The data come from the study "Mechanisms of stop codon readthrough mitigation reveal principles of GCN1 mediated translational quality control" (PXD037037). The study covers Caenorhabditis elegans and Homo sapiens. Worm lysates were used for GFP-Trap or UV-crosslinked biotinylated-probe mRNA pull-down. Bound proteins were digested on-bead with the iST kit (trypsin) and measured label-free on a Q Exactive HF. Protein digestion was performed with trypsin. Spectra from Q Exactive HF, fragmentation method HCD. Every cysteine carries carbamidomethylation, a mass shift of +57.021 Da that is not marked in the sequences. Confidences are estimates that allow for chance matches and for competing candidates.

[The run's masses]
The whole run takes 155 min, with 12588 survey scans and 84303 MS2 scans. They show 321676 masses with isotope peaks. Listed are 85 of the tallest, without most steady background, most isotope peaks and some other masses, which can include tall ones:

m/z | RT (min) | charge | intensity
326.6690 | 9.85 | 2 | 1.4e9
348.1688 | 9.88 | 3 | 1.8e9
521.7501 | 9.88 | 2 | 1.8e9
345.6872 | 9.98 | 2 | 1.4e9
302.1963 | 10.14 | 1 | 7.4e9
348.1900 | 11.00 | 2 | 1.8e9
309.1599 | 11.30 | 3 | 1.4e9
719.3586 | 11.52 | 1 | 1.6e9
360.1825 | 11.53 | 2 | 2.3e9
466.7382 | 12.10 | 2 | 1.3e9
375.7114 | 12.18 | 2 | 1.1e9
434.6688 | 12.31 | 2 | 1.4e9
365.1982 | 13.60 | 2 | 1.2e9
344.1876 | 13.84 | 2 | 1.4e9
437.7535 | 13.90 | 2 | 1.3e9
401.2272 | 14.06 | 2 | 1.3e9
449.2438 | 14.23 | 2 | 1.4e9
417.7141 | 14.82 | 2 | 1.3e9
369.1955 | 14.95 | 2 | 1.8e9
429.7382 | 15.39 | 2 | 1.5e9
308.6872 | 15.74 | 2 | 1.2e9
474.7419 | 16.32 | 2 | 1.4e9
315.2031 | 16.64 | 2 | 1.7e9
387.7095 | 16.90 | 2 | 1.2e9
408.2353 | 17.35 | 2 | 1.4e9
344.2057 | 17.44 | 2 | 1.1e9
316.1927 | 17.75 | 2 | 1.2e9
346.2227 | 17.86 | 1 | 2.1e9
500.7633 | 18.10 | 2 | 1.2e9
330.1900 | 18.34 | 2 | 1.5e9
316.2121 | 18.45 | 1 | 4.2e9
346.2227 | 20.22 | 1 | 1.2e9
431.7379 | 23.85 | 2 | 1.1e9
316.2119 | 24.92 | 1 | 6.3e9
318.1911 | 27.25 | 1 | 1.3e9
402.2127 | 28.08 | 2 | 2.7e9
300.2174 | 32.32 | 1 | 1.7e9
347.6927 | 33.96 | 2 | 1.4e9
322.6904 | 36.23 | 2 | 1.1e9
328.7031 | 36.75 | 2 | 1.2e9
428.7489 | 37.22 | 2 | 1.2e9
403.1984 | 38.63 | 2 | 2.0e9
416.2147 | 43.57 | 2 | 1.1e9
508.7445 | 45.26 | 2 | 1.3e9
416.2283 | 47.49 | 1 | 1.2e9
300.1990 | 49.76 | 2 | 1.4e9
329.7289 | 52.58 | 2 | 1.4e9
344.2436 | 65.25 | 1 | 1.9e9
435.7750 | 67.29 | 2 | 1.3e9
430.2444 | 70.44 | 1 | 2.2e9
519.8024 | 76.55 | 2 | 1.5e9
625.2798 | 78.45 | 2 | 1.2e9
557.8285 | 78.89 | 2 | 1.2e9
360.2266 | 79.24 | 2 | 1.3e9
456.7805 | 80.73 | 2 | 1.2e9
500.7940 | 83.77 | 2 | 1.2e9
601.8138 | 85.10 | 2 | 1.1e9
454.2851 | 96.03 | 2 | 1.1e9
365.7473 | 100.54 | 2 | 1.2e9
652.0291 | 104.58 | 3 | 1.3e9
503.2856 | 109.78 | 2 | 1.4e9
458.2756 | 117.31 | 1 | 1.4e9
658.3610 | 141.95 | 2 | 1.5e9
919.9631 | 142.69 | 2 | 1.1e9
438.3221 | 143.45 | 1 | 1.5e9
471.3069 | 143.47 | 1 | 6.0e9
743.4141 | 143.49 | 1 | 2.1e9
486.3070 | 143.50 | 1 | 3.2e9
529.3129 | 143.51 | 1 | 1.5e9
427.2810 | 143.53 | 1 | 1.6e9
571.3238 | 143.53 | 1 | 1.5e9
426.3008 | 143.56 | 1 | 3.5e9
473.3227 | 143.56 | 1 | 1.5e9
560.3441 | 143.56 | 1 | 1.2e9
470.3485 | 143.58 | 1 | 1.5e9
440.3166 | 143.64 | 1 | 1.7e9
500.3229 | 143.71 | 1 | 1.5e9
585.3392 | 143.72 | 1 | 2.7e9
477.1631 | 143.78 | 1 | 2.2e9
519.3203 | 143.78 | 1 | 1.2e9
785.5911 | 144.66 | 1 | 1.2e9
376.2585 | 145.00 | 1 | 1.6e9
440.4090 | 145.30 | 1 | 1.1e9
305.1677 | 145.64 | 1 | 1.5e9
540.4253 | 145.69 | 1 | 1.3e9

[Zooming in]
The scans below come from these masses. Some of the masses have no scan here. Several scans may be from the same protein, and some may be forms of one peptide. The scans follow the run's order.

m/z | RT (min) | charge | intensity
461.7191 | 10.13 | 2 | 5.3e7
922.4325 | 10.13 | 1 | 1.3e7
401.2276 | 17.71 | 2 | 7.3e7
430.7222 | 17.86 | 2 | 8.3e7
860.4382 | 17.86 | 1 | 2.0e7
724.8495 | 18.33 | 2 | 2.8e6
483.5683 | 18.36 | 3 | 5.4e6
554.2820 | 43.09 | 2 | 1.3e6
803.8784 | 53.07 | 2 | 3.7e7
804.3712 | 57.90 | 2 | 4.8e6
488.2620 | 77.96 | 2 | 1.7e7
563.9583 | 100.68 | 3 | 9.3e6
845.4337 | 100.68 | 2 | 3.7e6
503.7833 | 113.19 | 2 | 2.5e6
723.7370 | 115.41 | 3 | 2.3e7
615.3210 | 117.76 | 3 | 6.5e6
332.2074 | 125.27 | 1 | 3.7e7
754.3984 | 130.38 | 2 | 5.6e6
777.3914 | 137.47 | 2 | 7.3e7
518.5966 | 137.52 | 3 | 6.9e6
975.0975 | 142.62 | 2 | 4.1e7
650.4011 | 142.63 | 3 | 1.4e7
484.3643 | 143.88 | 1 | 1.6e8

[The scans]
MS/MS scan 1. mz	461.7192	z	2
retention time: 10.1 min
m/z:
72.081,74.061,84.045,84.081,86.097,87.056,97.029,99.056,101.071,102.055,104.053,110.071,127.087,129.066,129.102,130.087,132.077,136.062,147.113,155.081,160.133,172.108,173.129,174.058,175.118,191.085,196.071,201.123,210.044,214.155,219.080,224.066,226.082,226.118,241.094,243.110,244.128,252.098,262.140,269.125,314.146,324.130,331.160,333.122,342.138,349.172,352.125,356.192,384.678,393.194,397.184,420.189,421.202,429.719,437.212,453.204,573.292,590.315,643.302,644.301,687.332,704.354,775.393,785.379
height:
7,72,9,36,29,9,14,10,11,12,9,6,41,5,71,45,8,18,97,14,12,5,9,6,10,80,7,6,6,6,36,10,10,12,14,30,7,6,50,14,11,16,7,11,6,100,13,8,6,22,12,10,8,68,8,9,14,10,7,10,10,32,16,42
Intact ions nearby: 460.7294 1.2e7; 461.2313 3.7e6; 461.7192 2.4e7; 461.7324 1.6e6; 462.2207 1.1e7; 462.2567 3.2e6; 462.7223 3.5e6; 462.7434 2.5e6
Peak assignments: imm. Q-NH3 = 84.045 | imm. K-NH3 = 84.081 | imm. L/I = 86.097 | imm. N = 87.056 | imm. Q = 101.071 | imm. M = 104.053 | y1-H2O+ = 129.102 | y1-NH3+ = 130.087 | y1+ = 147.113 | b2-CH4SO+ = 155.081 | int IS-CO = 173.129 | a2+ = 191.085 | int IS = 201.123 | b2+ = 219.080 | int NQ = 243.110 | y2-H2O+ = 244.128 | y2+ = 262.140 | b3-CH4SO+ = 269.125 | int ANQ = 314.146 | y3-H2O+ = 331.160 | b3+ = 333.122 | y3+ = 349.172 | int NQI = 356.192 | b4-CH4SO+ = 397.184 | p-CH4SO++ = 429.719 | p-NH3++ = 453.204 | y5-NH3+ = 573.292 | y5+ = 590.315 | y6-NH3+ = 687.332 | y6+ = 704.354 | y7+ = 775.393
Matches: {"M[Oxidation]ANQISDK": "99%"}

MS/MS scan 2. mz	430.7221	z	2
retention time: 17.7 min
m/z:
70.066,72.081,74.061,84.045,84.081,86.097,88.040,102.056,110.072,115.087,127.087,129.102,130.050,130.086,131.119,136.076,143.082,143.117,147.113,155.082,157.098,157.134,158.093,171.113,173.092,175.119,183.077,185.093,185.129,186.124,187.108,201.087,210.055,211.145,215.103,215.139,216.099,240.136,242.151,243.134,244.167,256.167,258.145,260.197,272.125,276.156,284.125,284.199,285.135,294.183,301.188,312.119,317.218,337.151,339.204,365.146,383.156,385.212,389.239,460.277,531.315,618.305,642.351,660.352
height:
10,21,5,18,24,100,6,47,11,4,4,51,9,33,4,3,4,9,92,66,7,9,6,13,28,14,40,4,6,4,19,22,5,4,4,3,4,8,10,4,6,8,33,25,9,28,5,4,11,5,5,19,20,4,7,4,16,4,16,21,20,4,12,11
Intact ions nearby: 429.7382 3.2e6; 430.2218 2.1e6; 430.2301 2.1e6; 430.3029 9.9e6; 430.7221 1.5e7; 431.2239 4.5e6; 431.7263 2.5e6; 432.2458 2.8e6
Peak assignments: imm. E-H2O = 84.045 | imm. K-NH3 = 84.081 | imm. L/I = 86.097 | a1+ = 102.056 | int AA-CO = 115.087 | y1-H2O+ = 129.102 | y1-NH3+ = 130.086 | int AA = 143.082 | y1+ = 147.113 | int AI-CO = 157.134 | a2+ = 173.092 | b2-H2O+ = 183.077 | int AI = 185.129 | b2+ = 201.087 | int IE-CO = 215.139 | int IE = 243.134 | int AAI = 256.167 | y2-H2O+ = 258.145 | int AEA = 272.125 | y2+ = 276.156 | b3-H2O+ = 312.119 | b4-H2O+ = 383.156 | y3+ = 389.239 | y4+ = 460.277 | y5+ = 531.315 | y6-H2O+ = 642.351 | y6+ = 660.352
Matches: {"EAEAAIEK": "98%"}

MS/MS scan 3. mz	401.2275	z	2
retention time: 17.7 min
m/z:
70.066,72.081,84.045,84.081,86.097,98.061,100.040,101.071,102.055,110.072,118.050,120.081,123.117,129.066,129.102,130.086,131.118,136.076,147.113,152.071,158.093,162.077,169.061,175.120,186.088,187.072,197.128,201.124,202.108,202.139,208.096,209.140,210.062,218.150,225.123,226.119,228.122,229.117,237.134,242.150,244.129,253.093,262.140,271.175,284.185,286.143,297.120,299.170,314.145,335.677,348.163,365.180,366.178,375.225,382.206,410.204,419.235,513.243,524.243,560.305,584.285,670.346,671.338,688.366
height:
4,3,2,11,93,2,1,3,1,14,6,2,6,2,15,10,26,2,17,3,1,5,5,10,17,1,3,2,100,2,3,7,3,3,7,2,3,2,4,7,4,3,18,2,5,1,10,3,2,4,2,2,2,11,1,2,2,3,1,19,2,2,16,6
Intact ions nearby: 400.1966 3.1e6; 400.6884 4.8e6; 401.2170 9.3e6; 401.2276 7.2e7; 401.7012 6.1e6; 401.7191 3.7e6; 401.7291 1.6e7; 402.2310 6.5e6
Peak assignments: imm. Q-NH3 = 84.045 | imm. K-NH3 = 84.081 | imm. L/I = 86.097 | imm. Q = 101.071 | y1-H2O+ = 129.102 | y1-NH3+ = 130.086 | y1+ = 147.113 | int QG-CO = 158.093 | int QG = 186.088 | int LD-CO = 201.124 | b2-NH3+ = 225.123 | int LD = 229.117 | b2+ = 242.150 | y2-H2O+ = 244.129 | y2+ = 262.140 | a3+ = 271.175 | b3+ = 299.170 | int QGQ = 314.145 | y6-H2O++ = 335.677 | y3+ = 375.225 | b4-NH3+ = 410.204 | y5+ = 560.305 | y6-H2O+ = 670.346 | y6-NH3+ = 671.338 | y6+ = 688.366
Matches: {"LQGQLDK": "99%"}

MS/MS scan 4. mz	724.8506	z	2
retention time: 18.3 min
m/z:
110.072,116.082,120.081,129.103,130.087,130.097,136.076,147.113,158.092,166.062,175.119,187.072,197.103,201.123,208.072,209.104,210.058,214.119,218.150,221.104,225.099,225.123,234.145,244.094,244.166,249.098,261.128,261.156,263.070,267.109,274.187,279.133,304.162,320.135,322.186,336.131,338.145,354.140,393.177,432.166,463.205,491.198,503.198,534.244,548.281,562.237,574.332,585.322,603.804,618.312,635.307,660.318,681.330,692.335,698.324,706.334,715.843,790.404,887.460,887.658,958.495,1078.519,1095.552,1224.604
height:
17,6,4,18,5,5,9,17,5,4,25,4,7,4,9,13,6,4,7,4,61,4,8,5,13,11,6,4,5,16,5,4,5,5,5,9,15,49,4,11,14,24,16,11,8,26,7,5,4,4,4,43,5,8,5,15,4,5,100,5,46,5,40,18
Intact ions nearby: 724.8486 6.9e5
Peak assignments: imm. H = 110.072 | y1-NH3+ = 158.092 | y1+ = 175.119 | a2+ = 197.103 | int HA = 209.104 | int NV = 214.119 | b2+ = 225.099 | int HE-H2O = 249.098 | int HE = 267.109 | y2+ = 274.187 | int EHA-H2O = 320.135 | b3-H2O+ = 336.131 | int EHA = 338.145 | b3+ = 354.140 | a4+ = 463.205 | b4+ = 491.198 | a5+ = 534.244 | y10++ = 548.281 | b5+ = 562.237 | y5+ = 574.332 | y11-H2O++ = 603.804 | y12++ = 681.330 | p-H2O++ = 715.843 | y7+ = 790.404 | y8+ = 887.460 | y9+ = 958.495 | y10-NH3+ = 1078.519 | y10+ = 1095.552 | y11+ = 1224.604
Matches: {"SHEHAPSEVSNVR": "99%"}

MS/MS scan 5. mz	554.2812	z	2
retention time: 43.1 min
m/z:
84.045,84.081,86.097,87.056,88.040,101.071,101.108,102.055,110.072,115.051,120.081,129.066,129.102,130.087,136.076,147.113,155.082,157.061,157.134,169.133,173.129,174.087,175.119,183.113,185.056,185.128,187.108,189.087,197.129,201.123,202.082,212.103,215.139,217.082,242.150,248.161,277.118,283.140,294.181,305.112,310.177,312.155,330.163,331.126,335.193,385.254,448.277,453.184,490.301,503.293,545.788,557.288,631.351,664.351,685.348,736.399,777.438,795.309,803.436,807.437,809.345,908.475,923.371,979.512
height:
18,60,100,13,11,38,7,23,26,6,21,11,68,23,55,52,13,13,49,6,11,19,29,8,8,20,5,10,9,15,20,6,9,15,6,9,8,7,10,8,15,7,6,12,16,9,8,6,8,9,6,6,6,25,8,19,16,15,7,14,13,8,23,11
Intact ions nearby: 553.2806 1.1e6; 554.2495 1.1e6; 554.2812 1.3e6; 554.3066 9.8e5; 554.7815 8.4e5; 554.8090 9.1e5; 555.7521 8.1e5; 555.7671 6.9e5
Peak assignments: imm. E-H2O = 84.045 | imm. K-NH3 = 84.081 | imm. L/I = 86.097 | a1+ = 87.056 | imm. K = 101.108 | imm. E = 102.055 | y1-H2O+ = 129.102 | y1-NH3+ = 130.087 | y1+ = 147.113 | a2+ = 174.087 | b2-NH3+ = 185.056 | b2+ = 202.082 | y2+ = 248.161 | b3+ = 331.126 | y3+ = 335.193 | y4+ = 448.277 | y6+ = 664.351 | y7+ = 777.438
Matches: {"NSEISEISTK": "99%"}

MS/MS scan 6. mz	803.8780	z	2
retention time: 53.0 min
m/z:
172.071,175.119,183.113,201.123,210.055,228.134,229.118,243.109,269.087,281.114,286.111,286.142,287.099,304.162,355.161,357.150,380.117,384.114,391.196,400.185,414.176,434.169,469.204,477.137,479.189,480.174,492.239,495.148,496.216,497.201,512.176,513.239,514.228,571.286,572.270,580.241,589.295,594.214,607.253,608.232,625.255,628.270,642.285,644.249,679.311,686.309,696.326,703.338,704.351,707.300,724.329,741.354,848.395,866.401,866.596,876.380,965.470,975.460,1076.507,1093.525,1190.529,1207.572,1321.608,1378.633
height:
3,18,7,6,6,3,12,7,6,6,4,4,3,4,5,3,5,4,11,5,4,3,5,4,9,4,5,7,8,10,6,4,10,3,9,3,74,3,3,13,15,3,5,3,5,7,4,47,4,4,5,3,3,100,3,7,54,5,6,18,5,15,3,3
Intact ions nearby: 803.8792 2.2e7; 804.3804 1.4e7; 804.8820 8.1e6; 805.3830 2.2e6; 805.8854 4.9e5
Peak assignments: int GN = 172.071 | y1+ = 175.119 | a2+ = 201.123 | int QV = 228.134 | b2+ = 229.118 | int NQ = 243.109 | b3+ = 286.142 | int DGN = 287.099 | y2+ = 304.162 | int NNQ = 357.150 | y3+ = 391.196 | b4+ = 400.185 | int GNNQ = 414.176 | y4+ = 492.239 | b5-H2O+ = 496.216 | b5-NH3+ = 497.201 | b5+ = 514.228 | y5-H2O+ = 571.286 | y5-NH3+ = 572.270 | y5+ = 589.295 | b6-NH3+ = 625.255 | b6+ = 642.285 | y6-NH3+ = 686.309 | y6+ = 703.338 | b7-NH3+ = 724.329 | b7+ = 741.354 | y7-H2O+ = 848.395 | y7+ = 866.401 | y8+ = 965.470 | y9-NH3+ = 1076.507 | y9+ = 1093.525 | y10+ = 1207.572 | y11+ = 1321.608 | y12+ = 1378.633
Matches: {"LDGNNQVYNPTSER": "99%"}

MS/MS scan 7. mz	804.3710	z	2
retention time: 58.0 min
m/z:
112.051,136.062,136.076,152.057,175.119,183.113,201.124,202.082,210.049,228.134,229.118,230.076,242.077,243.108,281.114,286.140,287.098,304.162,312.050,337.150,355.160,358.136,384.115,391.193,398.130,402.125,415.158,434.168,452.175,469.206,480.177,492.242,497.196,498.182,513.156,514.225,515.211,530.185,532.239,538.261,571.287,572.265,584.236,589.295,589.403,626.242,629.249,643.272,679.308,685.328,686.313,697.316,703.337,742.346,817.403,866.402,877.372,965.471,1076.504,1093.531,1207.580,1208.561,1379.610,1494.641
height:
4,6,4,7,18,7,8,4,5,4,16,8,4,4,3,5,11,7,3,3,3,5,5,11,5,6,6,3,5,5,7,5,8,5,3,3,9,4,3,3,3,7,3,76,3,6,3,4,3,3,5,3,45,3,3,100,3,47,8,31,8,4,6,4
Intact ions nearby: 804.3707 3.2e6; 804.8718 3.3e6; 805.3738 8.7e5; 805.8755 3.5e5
Against scan 6, this peptide measures about 0.99 Da heavier. The peaks in common include scan 6's y3+, y4+, y5+, y6+, y7+, y8+, y9+ and y10+. Shifted by that mass: that scan's b5+ to 515.211, b6+ to 643.272, y12+ to 1379.610.
Peak assignments: imm. Y = 136.076 | y1+ = 175.119 | a2+ = 201.124 | int N[Deamidated]N-CO = 202.082 | int QV = 228.134 | b2+ = 229.118 | int N[Deamidated]N = 230.076 | int NQ = 243.108 | b3+ = 286.140 | int GN[Deamidated]N = 287.098 | y2+ = 304.162 | int N[Deamidated]NQ = 358.136 | y3+ = 391.193 | int DGN[Deamidated]N = 402.125 | int GN[Deamidated]NQ = 415.158 | y4+ = 492.242 | b5-H2O+ = 497.196 | b5-NH3+ = 498.182 | b5+ = 515.211 | y9-H2O++ = 538.261 | y5-H2O+ = 571.287 | y5-NH3+ = 572.265 | y5+ = 589.295 | b6-NH3+ = 626.242 | b6+ = 643.272 | y6-H2O+ = 685.328 | y6-NH3+ = 686.313 | y6+ = 703.337 | y7+ = 866.402 | y8+ = 965.471 | y9-NH3+ = 1076.504 | y9+ = 1093.531 | y10+ = 1207.580 | y12+ = 1379.610 | y13+ = 1494.641
Matches: {"LDGN[Deamidated]NQVYNPTSER": "60%", "LDGNN[Deamidated]QVYNPTSER": "35%"}

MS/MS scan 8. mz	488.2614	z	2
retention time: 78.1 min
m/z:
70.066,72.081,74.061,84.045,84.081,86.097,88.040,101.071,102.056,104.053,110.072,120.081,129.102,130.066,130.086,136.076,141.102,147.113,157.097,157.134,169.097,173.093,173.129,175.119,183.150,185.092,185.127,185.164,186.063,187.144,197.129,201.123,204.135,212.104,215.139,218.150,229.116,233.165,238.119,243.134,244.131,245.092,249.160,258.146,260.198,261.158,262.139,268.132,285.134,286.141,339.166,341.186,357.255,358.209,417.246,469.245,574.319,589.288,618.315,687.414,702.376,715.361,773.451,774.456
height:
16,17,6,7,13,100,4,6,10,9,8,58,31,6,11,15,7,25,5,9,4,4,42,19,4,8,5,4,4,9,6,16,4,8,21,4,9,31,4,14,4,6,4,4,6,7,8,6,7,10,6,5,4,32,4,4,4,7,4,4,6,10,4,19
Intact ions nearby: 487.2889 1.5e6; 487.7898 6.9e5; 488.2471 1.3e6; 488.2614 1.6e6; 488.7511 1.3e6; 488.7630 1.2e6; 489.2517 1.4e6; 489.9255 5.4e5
Peak assignments: imm. P = 70.066 | imm. E-H2O = 84.045 | imm. K-NH3 = 84.081 | imm. L/I = 86.097 | imm. D = 88.040 | imm. E = 102.056 | imm. F = 120.081 | y1-H2O+ = 129.102 | y1-NH3+ = 130.086 | y1+ = 147.113 | int ID-CO = 201.123 | int PN = 212.104 | int LE-CO = 215.139 | int ID = 229.116 | a2+ = 233.165 | int LE = 243.134 | y4++ = 244.131 | b2+ = 261.158 | y3-NH3+ = 341.186 | y3+ = 358.209 | y4-H2O+ = 469.245 | b5+ = 618.315 | b6+ = 715.361
Matches: {"FIDLEPNK": "95%"}

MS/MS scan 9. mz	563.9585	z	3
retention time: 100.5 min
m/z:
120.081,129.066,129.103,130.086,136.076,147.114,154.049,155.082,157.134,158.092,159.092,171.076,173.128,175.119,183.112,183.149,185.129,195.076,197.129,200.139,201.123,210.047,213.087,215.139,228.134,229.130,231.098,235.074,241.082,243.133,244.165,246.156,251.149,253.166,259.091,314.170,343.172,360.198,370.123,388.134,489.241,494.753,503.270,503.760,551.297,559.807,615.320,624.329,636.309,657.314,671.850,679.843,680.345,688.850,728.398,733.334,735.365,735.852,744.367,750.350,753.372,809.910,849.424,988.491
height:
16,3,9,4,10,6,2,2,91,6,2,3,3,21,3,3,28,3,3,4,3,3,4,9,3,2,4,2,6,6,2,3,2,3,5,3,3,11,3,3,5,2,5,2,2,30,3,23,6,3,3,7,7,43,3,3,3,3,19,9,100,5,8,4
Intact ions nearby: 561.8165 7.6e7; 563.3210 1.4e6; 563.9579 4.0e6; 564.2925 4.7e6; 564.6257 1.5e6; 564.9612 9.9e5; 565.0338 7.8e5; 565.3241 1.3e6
Peak assignments: imm. F = 120.081 | a2+ = 157.134 | y1-NH3+ = 158.092 | y1+ = 175.119 | b2+ = 185.129 | int LE-CO = 215.139 | y2-NH3+ = 229.130 | int EE-CO = 231.098 | int EE-H2O = 241.082 | int LE = 243.133 | y2+ = 246.156 | int EE = 259.091 | b3+ = 314.170 | y3-NH3+ = 343.172 | y3+ = 360.198 | int EEE-H2O = 370.123 | int EEE = 388.134 | y4+ = 489.241 | y8-NH3++ = 494.753 | y8++ = 503.270 | y9-NH3++ = 551.297 | y9++ = 559.807 | y10-H2O++ = 615.320 | y10++ = 624.329 | y5+ = 636.309 | y11-H2O++ = 679.843 | y11-H2O++ 13C = 680.345 | y11++ = 688.850 | y6-NH3+ = 733.334 | y12-H2O++ = 744.367 | y6+ = 750.350 | y12++ = 753.372 | y13++ = 809.910 | y7+ = 849.424 | y8-NH3+ = 988.491
Matches: {"ALEEELRVNFENAR": "99%"}

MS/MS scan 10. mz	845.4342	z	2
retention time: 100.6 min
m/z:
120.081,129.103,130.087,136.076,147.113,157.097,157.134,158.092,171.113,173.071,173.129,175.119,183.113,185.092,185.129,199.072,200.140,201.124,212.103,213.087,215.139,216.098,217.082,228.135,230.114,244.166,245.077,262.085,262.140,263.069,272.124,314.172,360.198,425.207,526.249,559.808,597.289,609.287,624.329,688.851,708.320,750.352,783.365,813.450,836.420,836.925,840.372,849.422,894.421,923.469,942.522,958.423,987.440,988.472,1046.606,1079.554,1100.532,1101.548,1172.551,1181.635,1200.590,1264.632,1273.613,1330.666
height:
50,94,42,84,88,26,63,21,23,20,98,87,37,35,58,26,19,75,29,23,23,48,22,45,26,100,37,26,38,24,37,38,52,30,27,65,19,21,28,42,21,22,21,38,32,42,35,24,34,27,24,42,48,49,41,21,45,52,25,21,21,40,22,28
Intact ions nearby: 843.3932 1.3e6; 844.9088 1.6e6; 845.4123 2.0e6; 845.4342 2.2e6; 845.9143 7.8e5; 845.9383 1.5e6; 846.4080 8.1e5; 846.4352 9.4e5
The same neutral mass as scan 9, in a different charge state and at about the same time. Recurring here: that scan's b3+, y1+, y3+, y6+, y7+, y9++, y10++ and y11++.
Peak assignments: imm. F = 120.081 | a2+ = 157.134 | y1-NH3+ = 158.092 | y1+ = 175.119 | b2+ = 185.129 | b3+ = 314.172 | y3+ = 360.198 | y9++ = 559.808 | y10++ = 624.329 | y11++ = 688.851 | y6+ = 750.352 | p-H2O++ = 836.420 | p-NH3++ = 836.925 | y7+ = 849.422 | b11+ = 1330.666
Matches: {"ALEEELRVNFENAR": "99%"}
Probable co-eluting peptide: LNNM[Oxidation]VLFDQATYDK (2+), giving y1+ = 147.113 | b2+ = 228.135 | y2+ = 262.140 | y3+ = 425.207 | y4+ = 526.249 | y5+ = 597.289 | y7+ = 840.372 | y8+ = 987.440 | y9+ = 1100.532

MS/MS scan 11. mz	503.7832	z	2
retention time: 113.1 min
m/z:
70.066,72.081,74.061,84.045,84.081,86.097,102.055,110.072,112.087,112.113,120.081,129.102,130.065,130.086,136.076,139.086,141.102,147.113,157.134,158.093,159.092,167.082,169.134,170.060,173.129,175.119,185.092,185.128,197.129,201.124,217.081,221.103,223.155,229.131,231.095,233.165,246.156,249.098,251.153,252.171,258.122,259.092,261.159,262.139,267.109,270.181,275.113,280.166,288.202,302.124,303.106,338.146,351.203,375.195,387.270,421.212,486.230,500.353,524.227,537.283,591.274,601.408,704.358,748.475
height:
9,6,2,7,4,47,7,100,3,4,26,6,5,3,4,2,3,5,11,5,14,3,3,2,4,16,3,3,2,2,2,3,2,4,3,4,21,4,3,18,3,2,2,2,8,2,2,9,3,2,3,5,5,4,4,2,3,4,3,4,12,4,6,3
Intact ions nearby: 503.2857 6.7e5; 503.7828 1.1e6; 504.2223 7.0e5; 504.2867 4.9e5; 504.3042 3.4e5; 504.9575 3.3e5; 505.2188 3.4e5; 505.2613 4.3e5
Peak assignments: imm. V = 72.081 | imm. T = 74.061 | imm. E-H2O = 84.045 | imm. L/I = 86.097 | a1+ = 102.055 | imm. R-NH3 = 112.087 | imm. F = 120.081 | y1-NH3+ = 158.093 | y1+ = 175.119 | a2+ = 231.095 | b2+ = 259.092 | y2+ = 288.202 | y3+ = 387.270 | y4+ = 500.353 | y5+ = 601.408 | y6+ = 748.475
Matches: {"EEFTLVLR": "99%"}

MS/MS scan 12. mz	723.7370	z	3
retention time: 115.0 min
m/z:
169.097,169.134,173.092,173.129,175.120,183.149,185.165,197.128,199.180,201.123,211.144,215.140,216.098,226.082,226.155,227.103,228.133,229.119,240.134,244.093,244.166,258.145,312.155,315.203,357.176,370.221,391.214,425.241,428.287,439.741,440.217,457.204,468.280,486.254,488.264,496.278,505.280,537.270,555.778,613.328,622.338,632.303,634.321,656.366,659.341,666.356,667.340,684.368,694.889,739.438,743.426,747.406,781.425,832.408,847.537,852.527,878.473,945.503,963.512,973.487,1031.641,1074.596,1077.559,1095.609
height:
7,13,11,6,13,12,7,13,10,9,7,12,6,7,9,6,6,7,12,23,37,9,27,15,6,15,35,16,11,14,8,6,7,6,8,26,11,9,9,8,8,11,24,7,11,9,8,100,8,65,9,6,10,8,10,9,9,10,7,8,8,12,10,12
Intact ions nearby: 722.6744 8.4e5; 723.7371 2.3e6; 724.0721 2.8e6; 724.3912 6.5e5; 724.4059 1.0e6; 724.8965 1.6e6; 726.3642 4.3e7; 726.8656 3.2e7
Peak assignments: int AP = 169.097 | int PV-CO = 169.134 | int PV = 197.128 | int VE-CO = 201.123 | b2-NH3+ = 211.144 | int NE-CO = 216.098 | int NE-H2O = 226.082 | y2-H2O+ = 226.155 | int VE = 229.119 | int NE = 244.093 | y2+ = 244.166 | int PVD = 312.155 | y3+ = 315.203 | int VEQ = 357.176 | y7++ = 370.221 | b8++ = 391.214 | int IPVD = 425.241 | y4+ = 428.287 | b9++ = 439.741 | int PVNE = 440.217 | b10++ = 488.264 | int PVDIA = 496.278 | int PPPVN = 505.280 | int PPVNE = 537.270 | b6+ = 613.328 | int PPPVNE = 634.321 | b13++ = 659.341 | b7-H2O+ = 666.356 | b7-NH3+ = 667.340 | b7+ = 684.368 | y13++ = 694.889 | y7+ = 739.438 | y14++ = 743.426 | b8+ = 781.425 | y8+ = 852.527 | b9+ = 878.473 | b19++ = 963.512 | b11+ = 1074.596 | y10+ = 1095.609
Matches: {"KVEQAGAPPPVNEIPVDIAPK": "99%"}

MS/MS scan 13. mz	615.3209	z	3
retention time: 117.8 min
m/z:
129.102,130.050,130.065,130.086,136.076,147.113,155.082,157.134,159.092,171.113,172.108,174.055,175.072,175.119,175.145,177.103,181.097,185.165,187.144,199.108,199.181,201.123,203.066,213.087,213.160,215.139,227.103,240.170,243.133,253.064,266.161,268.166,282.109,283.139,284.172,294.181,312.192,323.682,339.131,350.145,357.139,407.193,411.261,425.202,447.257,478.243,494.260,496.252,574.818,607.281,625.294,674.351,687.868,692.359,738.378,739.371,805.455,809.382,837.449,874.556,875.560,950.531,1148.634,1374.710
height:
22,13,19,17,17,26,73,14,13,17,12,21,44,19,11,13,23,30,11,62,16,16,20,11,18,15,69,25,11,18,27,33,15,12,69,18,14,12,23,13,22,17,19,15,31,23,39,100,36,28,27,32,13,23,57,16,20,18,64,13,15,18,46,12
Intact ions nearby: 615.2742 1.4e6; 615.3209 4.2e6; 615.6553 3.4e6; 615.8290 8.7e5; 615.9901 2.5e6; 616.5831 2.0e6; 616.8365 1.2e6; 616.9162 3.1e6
Peak assignments: y1-H2O+ = 129.102 | y1-NH3+ = 130.086 | y1+ = 147.113 | int PG = 155.082 | int GL = 171.113 | a2+ = 175.072 | int PT-H2O = 181.097 | int IV-CO = 185.165 | int TI-CO = 187.144 | int PT = 199.108 | b2+ = 203.066 | int PD = 213.087 | int IV = 213.160 | int TI = 215.139 | int PE = 227.103 | int IE = 243.133 | y2-H2O+ = 266.161 | int PGL = 268.166 | b3-H2O+ = 282.109 | y2+ = 284.172 | int PTI-H2O = 294.181 | int PTI = 312.192 | b4-H2O+ = 339.131 | int PDH = 350.145 | b4+ = 357.139 | int PTIV = 411.261 | int PEPT = 425.202 | y4-H2O+ = 478.243 | int PGLPE = 494.260 | y4+ = 496.252 | y10++ = 574.818 | y5-H2O+ = 607.281 | y5+ = 625.294 | y12++ = 687.868 | y6+ = 738.378 | y7+ = 837.449 | y8+ = 950.531 | y10+ = 1148.634
Matches: {"DSPGLPEPTIVIEPDHK": "99%"}

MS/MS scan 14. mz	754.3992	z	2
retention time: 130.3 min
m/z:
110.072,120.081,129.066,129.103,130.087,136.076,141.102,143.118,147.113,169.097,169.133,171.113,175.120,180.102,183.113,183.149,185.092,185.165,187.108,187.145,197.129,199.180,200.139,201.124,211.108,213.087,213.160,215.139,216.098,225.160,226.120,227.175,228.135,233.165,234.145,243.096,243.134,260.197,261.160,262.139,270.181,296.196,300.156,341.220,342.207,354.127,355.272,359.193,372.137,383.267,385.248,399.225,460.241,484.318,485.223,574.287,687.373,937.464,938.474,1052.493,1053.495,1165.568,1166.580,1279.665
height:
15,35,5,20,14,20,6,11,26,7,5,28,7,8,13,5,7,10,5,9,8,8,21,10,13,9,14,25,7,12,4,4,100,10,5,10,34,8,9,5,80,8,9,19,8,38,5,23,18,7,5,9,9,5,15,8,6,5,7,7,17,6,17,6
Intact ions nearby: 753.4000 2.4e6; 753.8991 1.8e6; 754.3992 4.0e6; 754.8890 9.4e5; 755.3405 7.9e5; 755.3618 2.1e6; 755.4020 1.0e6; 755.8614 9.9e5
Peak assignments: y1-H2O+ = 129.103 | y1-NH3+ = 130.087 | imm. Y = 136.076 | y1+ = 147.113 | a2+ = 200.139 | b2-NH3+ = 211.108 | b2+ = 228.135 | y2+ = 262.139 | b3+ = 341.220 | y3+ = 359.193 | y4+ = 460.241 | y5+ = 574.287 | y6+ = 687.373 | y8+ = 937.464 | y8+ 13C = 938.474 | y9+ = 1052.493 | y9+ 13C = 1053.495 | y10+ = 1165.568 | y10+ 13C = 1166.580
Matches: {"INILDSYLNTPDK isolated at M+2": "99%"}

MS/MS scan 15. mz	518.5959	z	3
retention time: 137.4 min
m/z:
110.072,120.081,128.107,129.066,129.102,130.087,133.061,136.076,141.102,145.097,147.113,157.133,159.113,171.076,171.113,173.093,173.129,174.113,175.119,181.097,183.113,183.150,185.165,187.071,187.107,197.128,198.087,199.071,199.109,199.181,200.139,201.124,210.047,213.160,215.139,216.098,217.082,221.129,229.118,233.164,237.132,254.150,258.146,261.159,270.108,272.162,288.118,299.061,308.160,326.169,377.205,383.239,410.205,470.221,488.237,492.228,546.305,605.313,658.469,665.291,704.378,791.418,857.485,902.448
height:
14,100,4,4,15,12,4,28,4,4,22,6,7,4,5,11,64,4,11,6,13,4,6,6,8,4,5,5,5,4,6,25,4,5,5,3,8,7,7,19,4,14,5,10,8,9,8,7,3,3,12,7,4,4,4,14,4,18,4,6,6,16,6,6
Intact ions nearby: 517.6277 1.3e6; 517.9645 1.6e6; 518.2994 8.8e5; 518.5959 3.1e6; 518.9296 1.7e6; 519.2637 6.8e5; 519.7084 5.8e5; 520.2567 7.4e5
Peak assignments: imm. F = 120.081 | y1-H2O+ = 129.102 | y1-NH3+ = 130.087 | y1+ = 147.113 | int SV-CO = 159.113 | a2+ = 173.129 | b2-H2O+ = 183.113 | int VI-CO = 185.165 | int AD = 187.071 | int SV = 187.107 | int QS-H2O = 198.087 | int DT-H2O = 199.071 | b2+ = 201.124 | int VI = 213.160 | int QS = 216.098 | int DT = 217.082 | int ID = 229.118 | b3-H2O+ = 254.150 | y2-H2O+ = 258.146 | int ADT-H2O = 270.108 | b3+ = 272.162 | int ADT = 288.118 | y3+ = 377.205 | b5-H2O+ = 470.221 | b5+ = 488.237 | y4+ = 492.228 | y5+ = 605.313 | y6+ = 704.378 | y7+ = 791.418 | y8-NH3+ = 902.448
Matches: {"SLADTFQSVIDTEK": "99%"}

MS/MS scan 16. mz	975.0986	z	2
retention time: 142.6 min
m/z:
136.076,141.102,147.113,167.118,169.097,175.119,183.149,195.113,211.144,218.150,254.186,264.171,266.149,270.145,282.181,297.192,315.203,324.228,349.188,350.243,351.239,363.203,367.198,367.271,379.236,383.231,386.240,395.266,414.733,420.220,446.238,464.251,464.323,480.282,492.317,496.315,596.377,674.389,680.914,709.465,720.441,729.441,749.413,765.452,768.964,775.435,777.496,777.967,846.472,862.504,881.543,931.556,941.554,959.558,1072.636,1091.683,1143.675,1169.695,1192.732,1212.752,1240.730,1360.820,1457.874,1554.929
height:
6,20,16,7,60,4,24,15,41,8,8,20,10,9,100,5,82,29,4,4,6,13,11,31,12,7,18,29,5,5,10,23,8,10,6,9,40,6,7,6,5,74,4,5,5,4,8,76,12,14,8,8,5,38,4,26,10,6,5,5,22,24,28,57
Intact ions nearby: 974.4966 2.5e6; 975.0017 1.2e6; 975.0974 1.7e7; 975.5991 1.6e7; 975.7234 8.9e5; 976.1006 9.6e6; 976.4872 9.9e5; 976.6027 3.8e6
Peak assignments: a2+ = 141.102 | y1+ = 147.113 | int PP-CO = 167.118 | b2+ = 169.097 | int PL-CO = 183.149 | int PP = 195.113 | int PL = 211.144 | y2+ = 218.150 | a3+ = 254.186 | b3-H2O+ = 264.171 | int PPA = 266.149 | int PAT = 270.145 | b3+ = 282.181 | y3-H2O+ = 297.192 | y3+ = 315.203 | int PLL = 324.228 | int PPPA = 363.203 | int PPAT = 367.198 | a4+ = 367.271 | int PLAP = 379.236 | int ATPI = 383.231 | y4+ = 386.240 | b4+ = 395.266 | int PPPAT = 464.251 | a5+ = 464.323 | int PATPI = 480.282 | b5+ = 492.317 | int PITAL = 496.315 | y6+ = 596.377 | y14++ = 680.914 | y7+ = 709.465 | y15-H2O++ = 720.441 | y15++ = 729.441 | y16-H2O++ = 768.964 | y16++ = 777.967 | y9+ = 881.543 | y11+ = 1091.683 | b12+ = 1169.695 | y12+ = 1192.732 | b13+ = 1240.730 | y14+ = 1360.820 | y15+ = 1457.874 | y16+ = 1554.929
Matches: {"APLLPPPATPITALPLAPAK": "99%"}

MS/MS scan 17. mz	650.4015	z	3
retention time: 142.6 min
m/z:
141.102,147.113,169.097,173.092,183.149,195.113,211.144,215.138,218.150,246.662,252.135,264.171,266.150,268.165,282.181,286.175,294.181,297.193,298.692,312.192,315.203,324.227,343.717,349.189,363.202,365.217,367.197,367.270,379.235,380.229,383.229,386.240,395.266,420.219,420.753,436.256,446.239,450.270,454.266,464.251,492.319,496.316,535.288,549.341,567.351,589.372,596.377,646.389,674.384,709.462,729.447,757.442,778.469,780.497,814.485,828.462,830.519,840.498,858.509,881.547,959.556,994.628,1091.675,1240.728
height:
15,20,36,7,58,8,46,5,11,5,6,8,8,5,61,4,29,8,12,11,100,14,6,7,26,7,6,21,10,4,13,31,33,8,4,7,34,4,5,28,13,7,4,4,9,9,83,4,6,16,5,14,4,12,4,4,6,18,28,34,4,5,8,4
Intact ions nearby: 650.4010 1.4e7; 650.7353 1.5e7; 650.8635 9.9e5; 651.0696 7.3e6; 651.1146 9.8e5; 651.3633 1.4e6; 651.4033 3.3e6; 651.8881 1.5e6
The same neutral mass as scan 16, at another charge and at about the same time. Recurring here: scan 16's y2+, y3+, y4+, y6+, y7+, y9+, y11+ and y15++.
Peak assignments: a2+ = 141.102 | y1+ = 147.113 | b2+ = 169.097 | int AT = 173.092 | int PL-CO = 183.149 | int PP = 195.113 | int PL = 211.144 | int IT = 215.138 | y2+ = 218.150 | b3-H2O+ = 264.171 | int PPA = 266.150 | int ITA-H2O = 268.165 | b3+ = 282.181 | int ITA = 286.175 | int TPI-H2O = 294.181 | y3-H2O+ = 297.193 | y6++ = 298.692 | int TPI = 312.192 | y3+ = 315.203 | int PLL = 324.227 | int PPPA = 363.202 | int PPAT = 367.197 | a4+ = 367.270 | int PLAP = 379.235 | int ATPI = 383.229 | y4+ = 386.240 | b4+ = 395.266 | int PLAPA = 450.270 | int PPPAT = 464.251 | b5+ = 492.319 | int PITAL = 496.316 | b6+ = 589.372 | y6+ = 596.377 | y7+ = 709.462 | y15++ = 729.447 | y8+ = 780.497 | a9+ = 830.519 | b9-H2O+ = 840.498 | b9+ = 858.509 | y9+ = 881.547 | y10+ = 994.628 | y11+ = 1091.675 | b13+ = 1240.728
Matches: {"APLLPPPATPITALPLAPAK": "99%"}

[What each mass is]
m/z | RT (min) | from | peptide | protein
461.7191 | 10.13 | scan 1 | M[Oxidation]ANQISDK | lro-1
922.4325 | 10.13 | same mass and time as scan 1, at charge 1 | M[Oxidation]ANQISDK | lro-1
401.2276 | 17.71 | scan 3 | LQGQLDK | lro-1
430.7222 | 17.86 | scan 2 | EAEAAIEK | lro-1
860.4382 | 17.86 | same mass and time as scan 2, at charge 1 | EAEAAIEK | lro-1
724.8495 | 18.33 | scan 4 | SHEHAPSEVSNVR | igdb-2 (or a close relative)
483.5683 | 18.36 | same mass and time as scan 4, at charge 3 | SHEHAPSEVSNVR | igdb-2 (or a close relative)
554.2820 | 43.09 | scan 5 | NSEISEISTK | lem-4
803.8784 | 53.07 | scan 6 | LDGNNQVYNPTSER | lro-1
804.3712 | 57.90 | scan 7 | LDGN[Deamidated]NQVYNPTSER (site uncertain) | lro-1
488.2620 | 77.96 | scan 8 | FIDLEPNK | igdb-2 (or a close relative)
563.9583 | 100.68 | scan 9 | ALEEELRVNFENAR | lro-1
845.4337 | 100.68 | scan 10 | ALEEELRVNFENAR | lro-1
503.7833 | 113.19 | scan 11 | EEFTLVLR | igdb-2
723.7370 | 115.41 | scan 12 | KVEQAGAPPPVNEIPVDIAPK | lro-1
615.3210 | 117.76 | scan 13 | DSPGLPEPTIVIEPDHK | igdb-2 (or a close relative)
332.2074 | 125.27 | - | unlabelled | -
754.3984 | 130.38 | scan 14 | INILDSYLNTPDK isolated at M+2 | lem-4
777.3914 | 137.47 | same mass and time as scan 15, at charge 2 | SLADTFQSVIDTEK | lro-1
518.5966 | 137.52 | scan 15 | SLADTFQSVIDTEK | lro-1
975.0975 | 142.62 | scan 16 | APLLPPPATPITALPLAPAK | lro-1
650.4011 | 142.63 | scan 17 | APLLPPPATPITALPLAPAK | lro-1
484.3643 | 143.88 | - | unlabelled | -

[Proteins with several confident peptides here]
- Scans 1, 2, 3, 6, 7, 9, 10, 12, 15, 16 and 17: 8 peptides of Lysosome-Related Organelle protein (lro-1, Q23179). These scans cover residues 24-51, 97-104, 283-297, 308-328 and 376-409 of its 414 residues.
- Scans 4, 8, 11 and 13: 4 peptides of Ig-like and fibronectin type-III domain-containing protein 2 (igdb-2, O18023). These scans cover residues 135-142, 879-886, 1020-1036 and 1310-1322 of its 1526 residues. 3 of the peptides could also come from a close relative.
- Scans 5 and 14: 2 peptides of Ankyrin repeat and LEM domain-containing protein 2 homolog (lem-4, H2KZB2). These scans cover residues 207-219 and 411-420 of its 603 residues.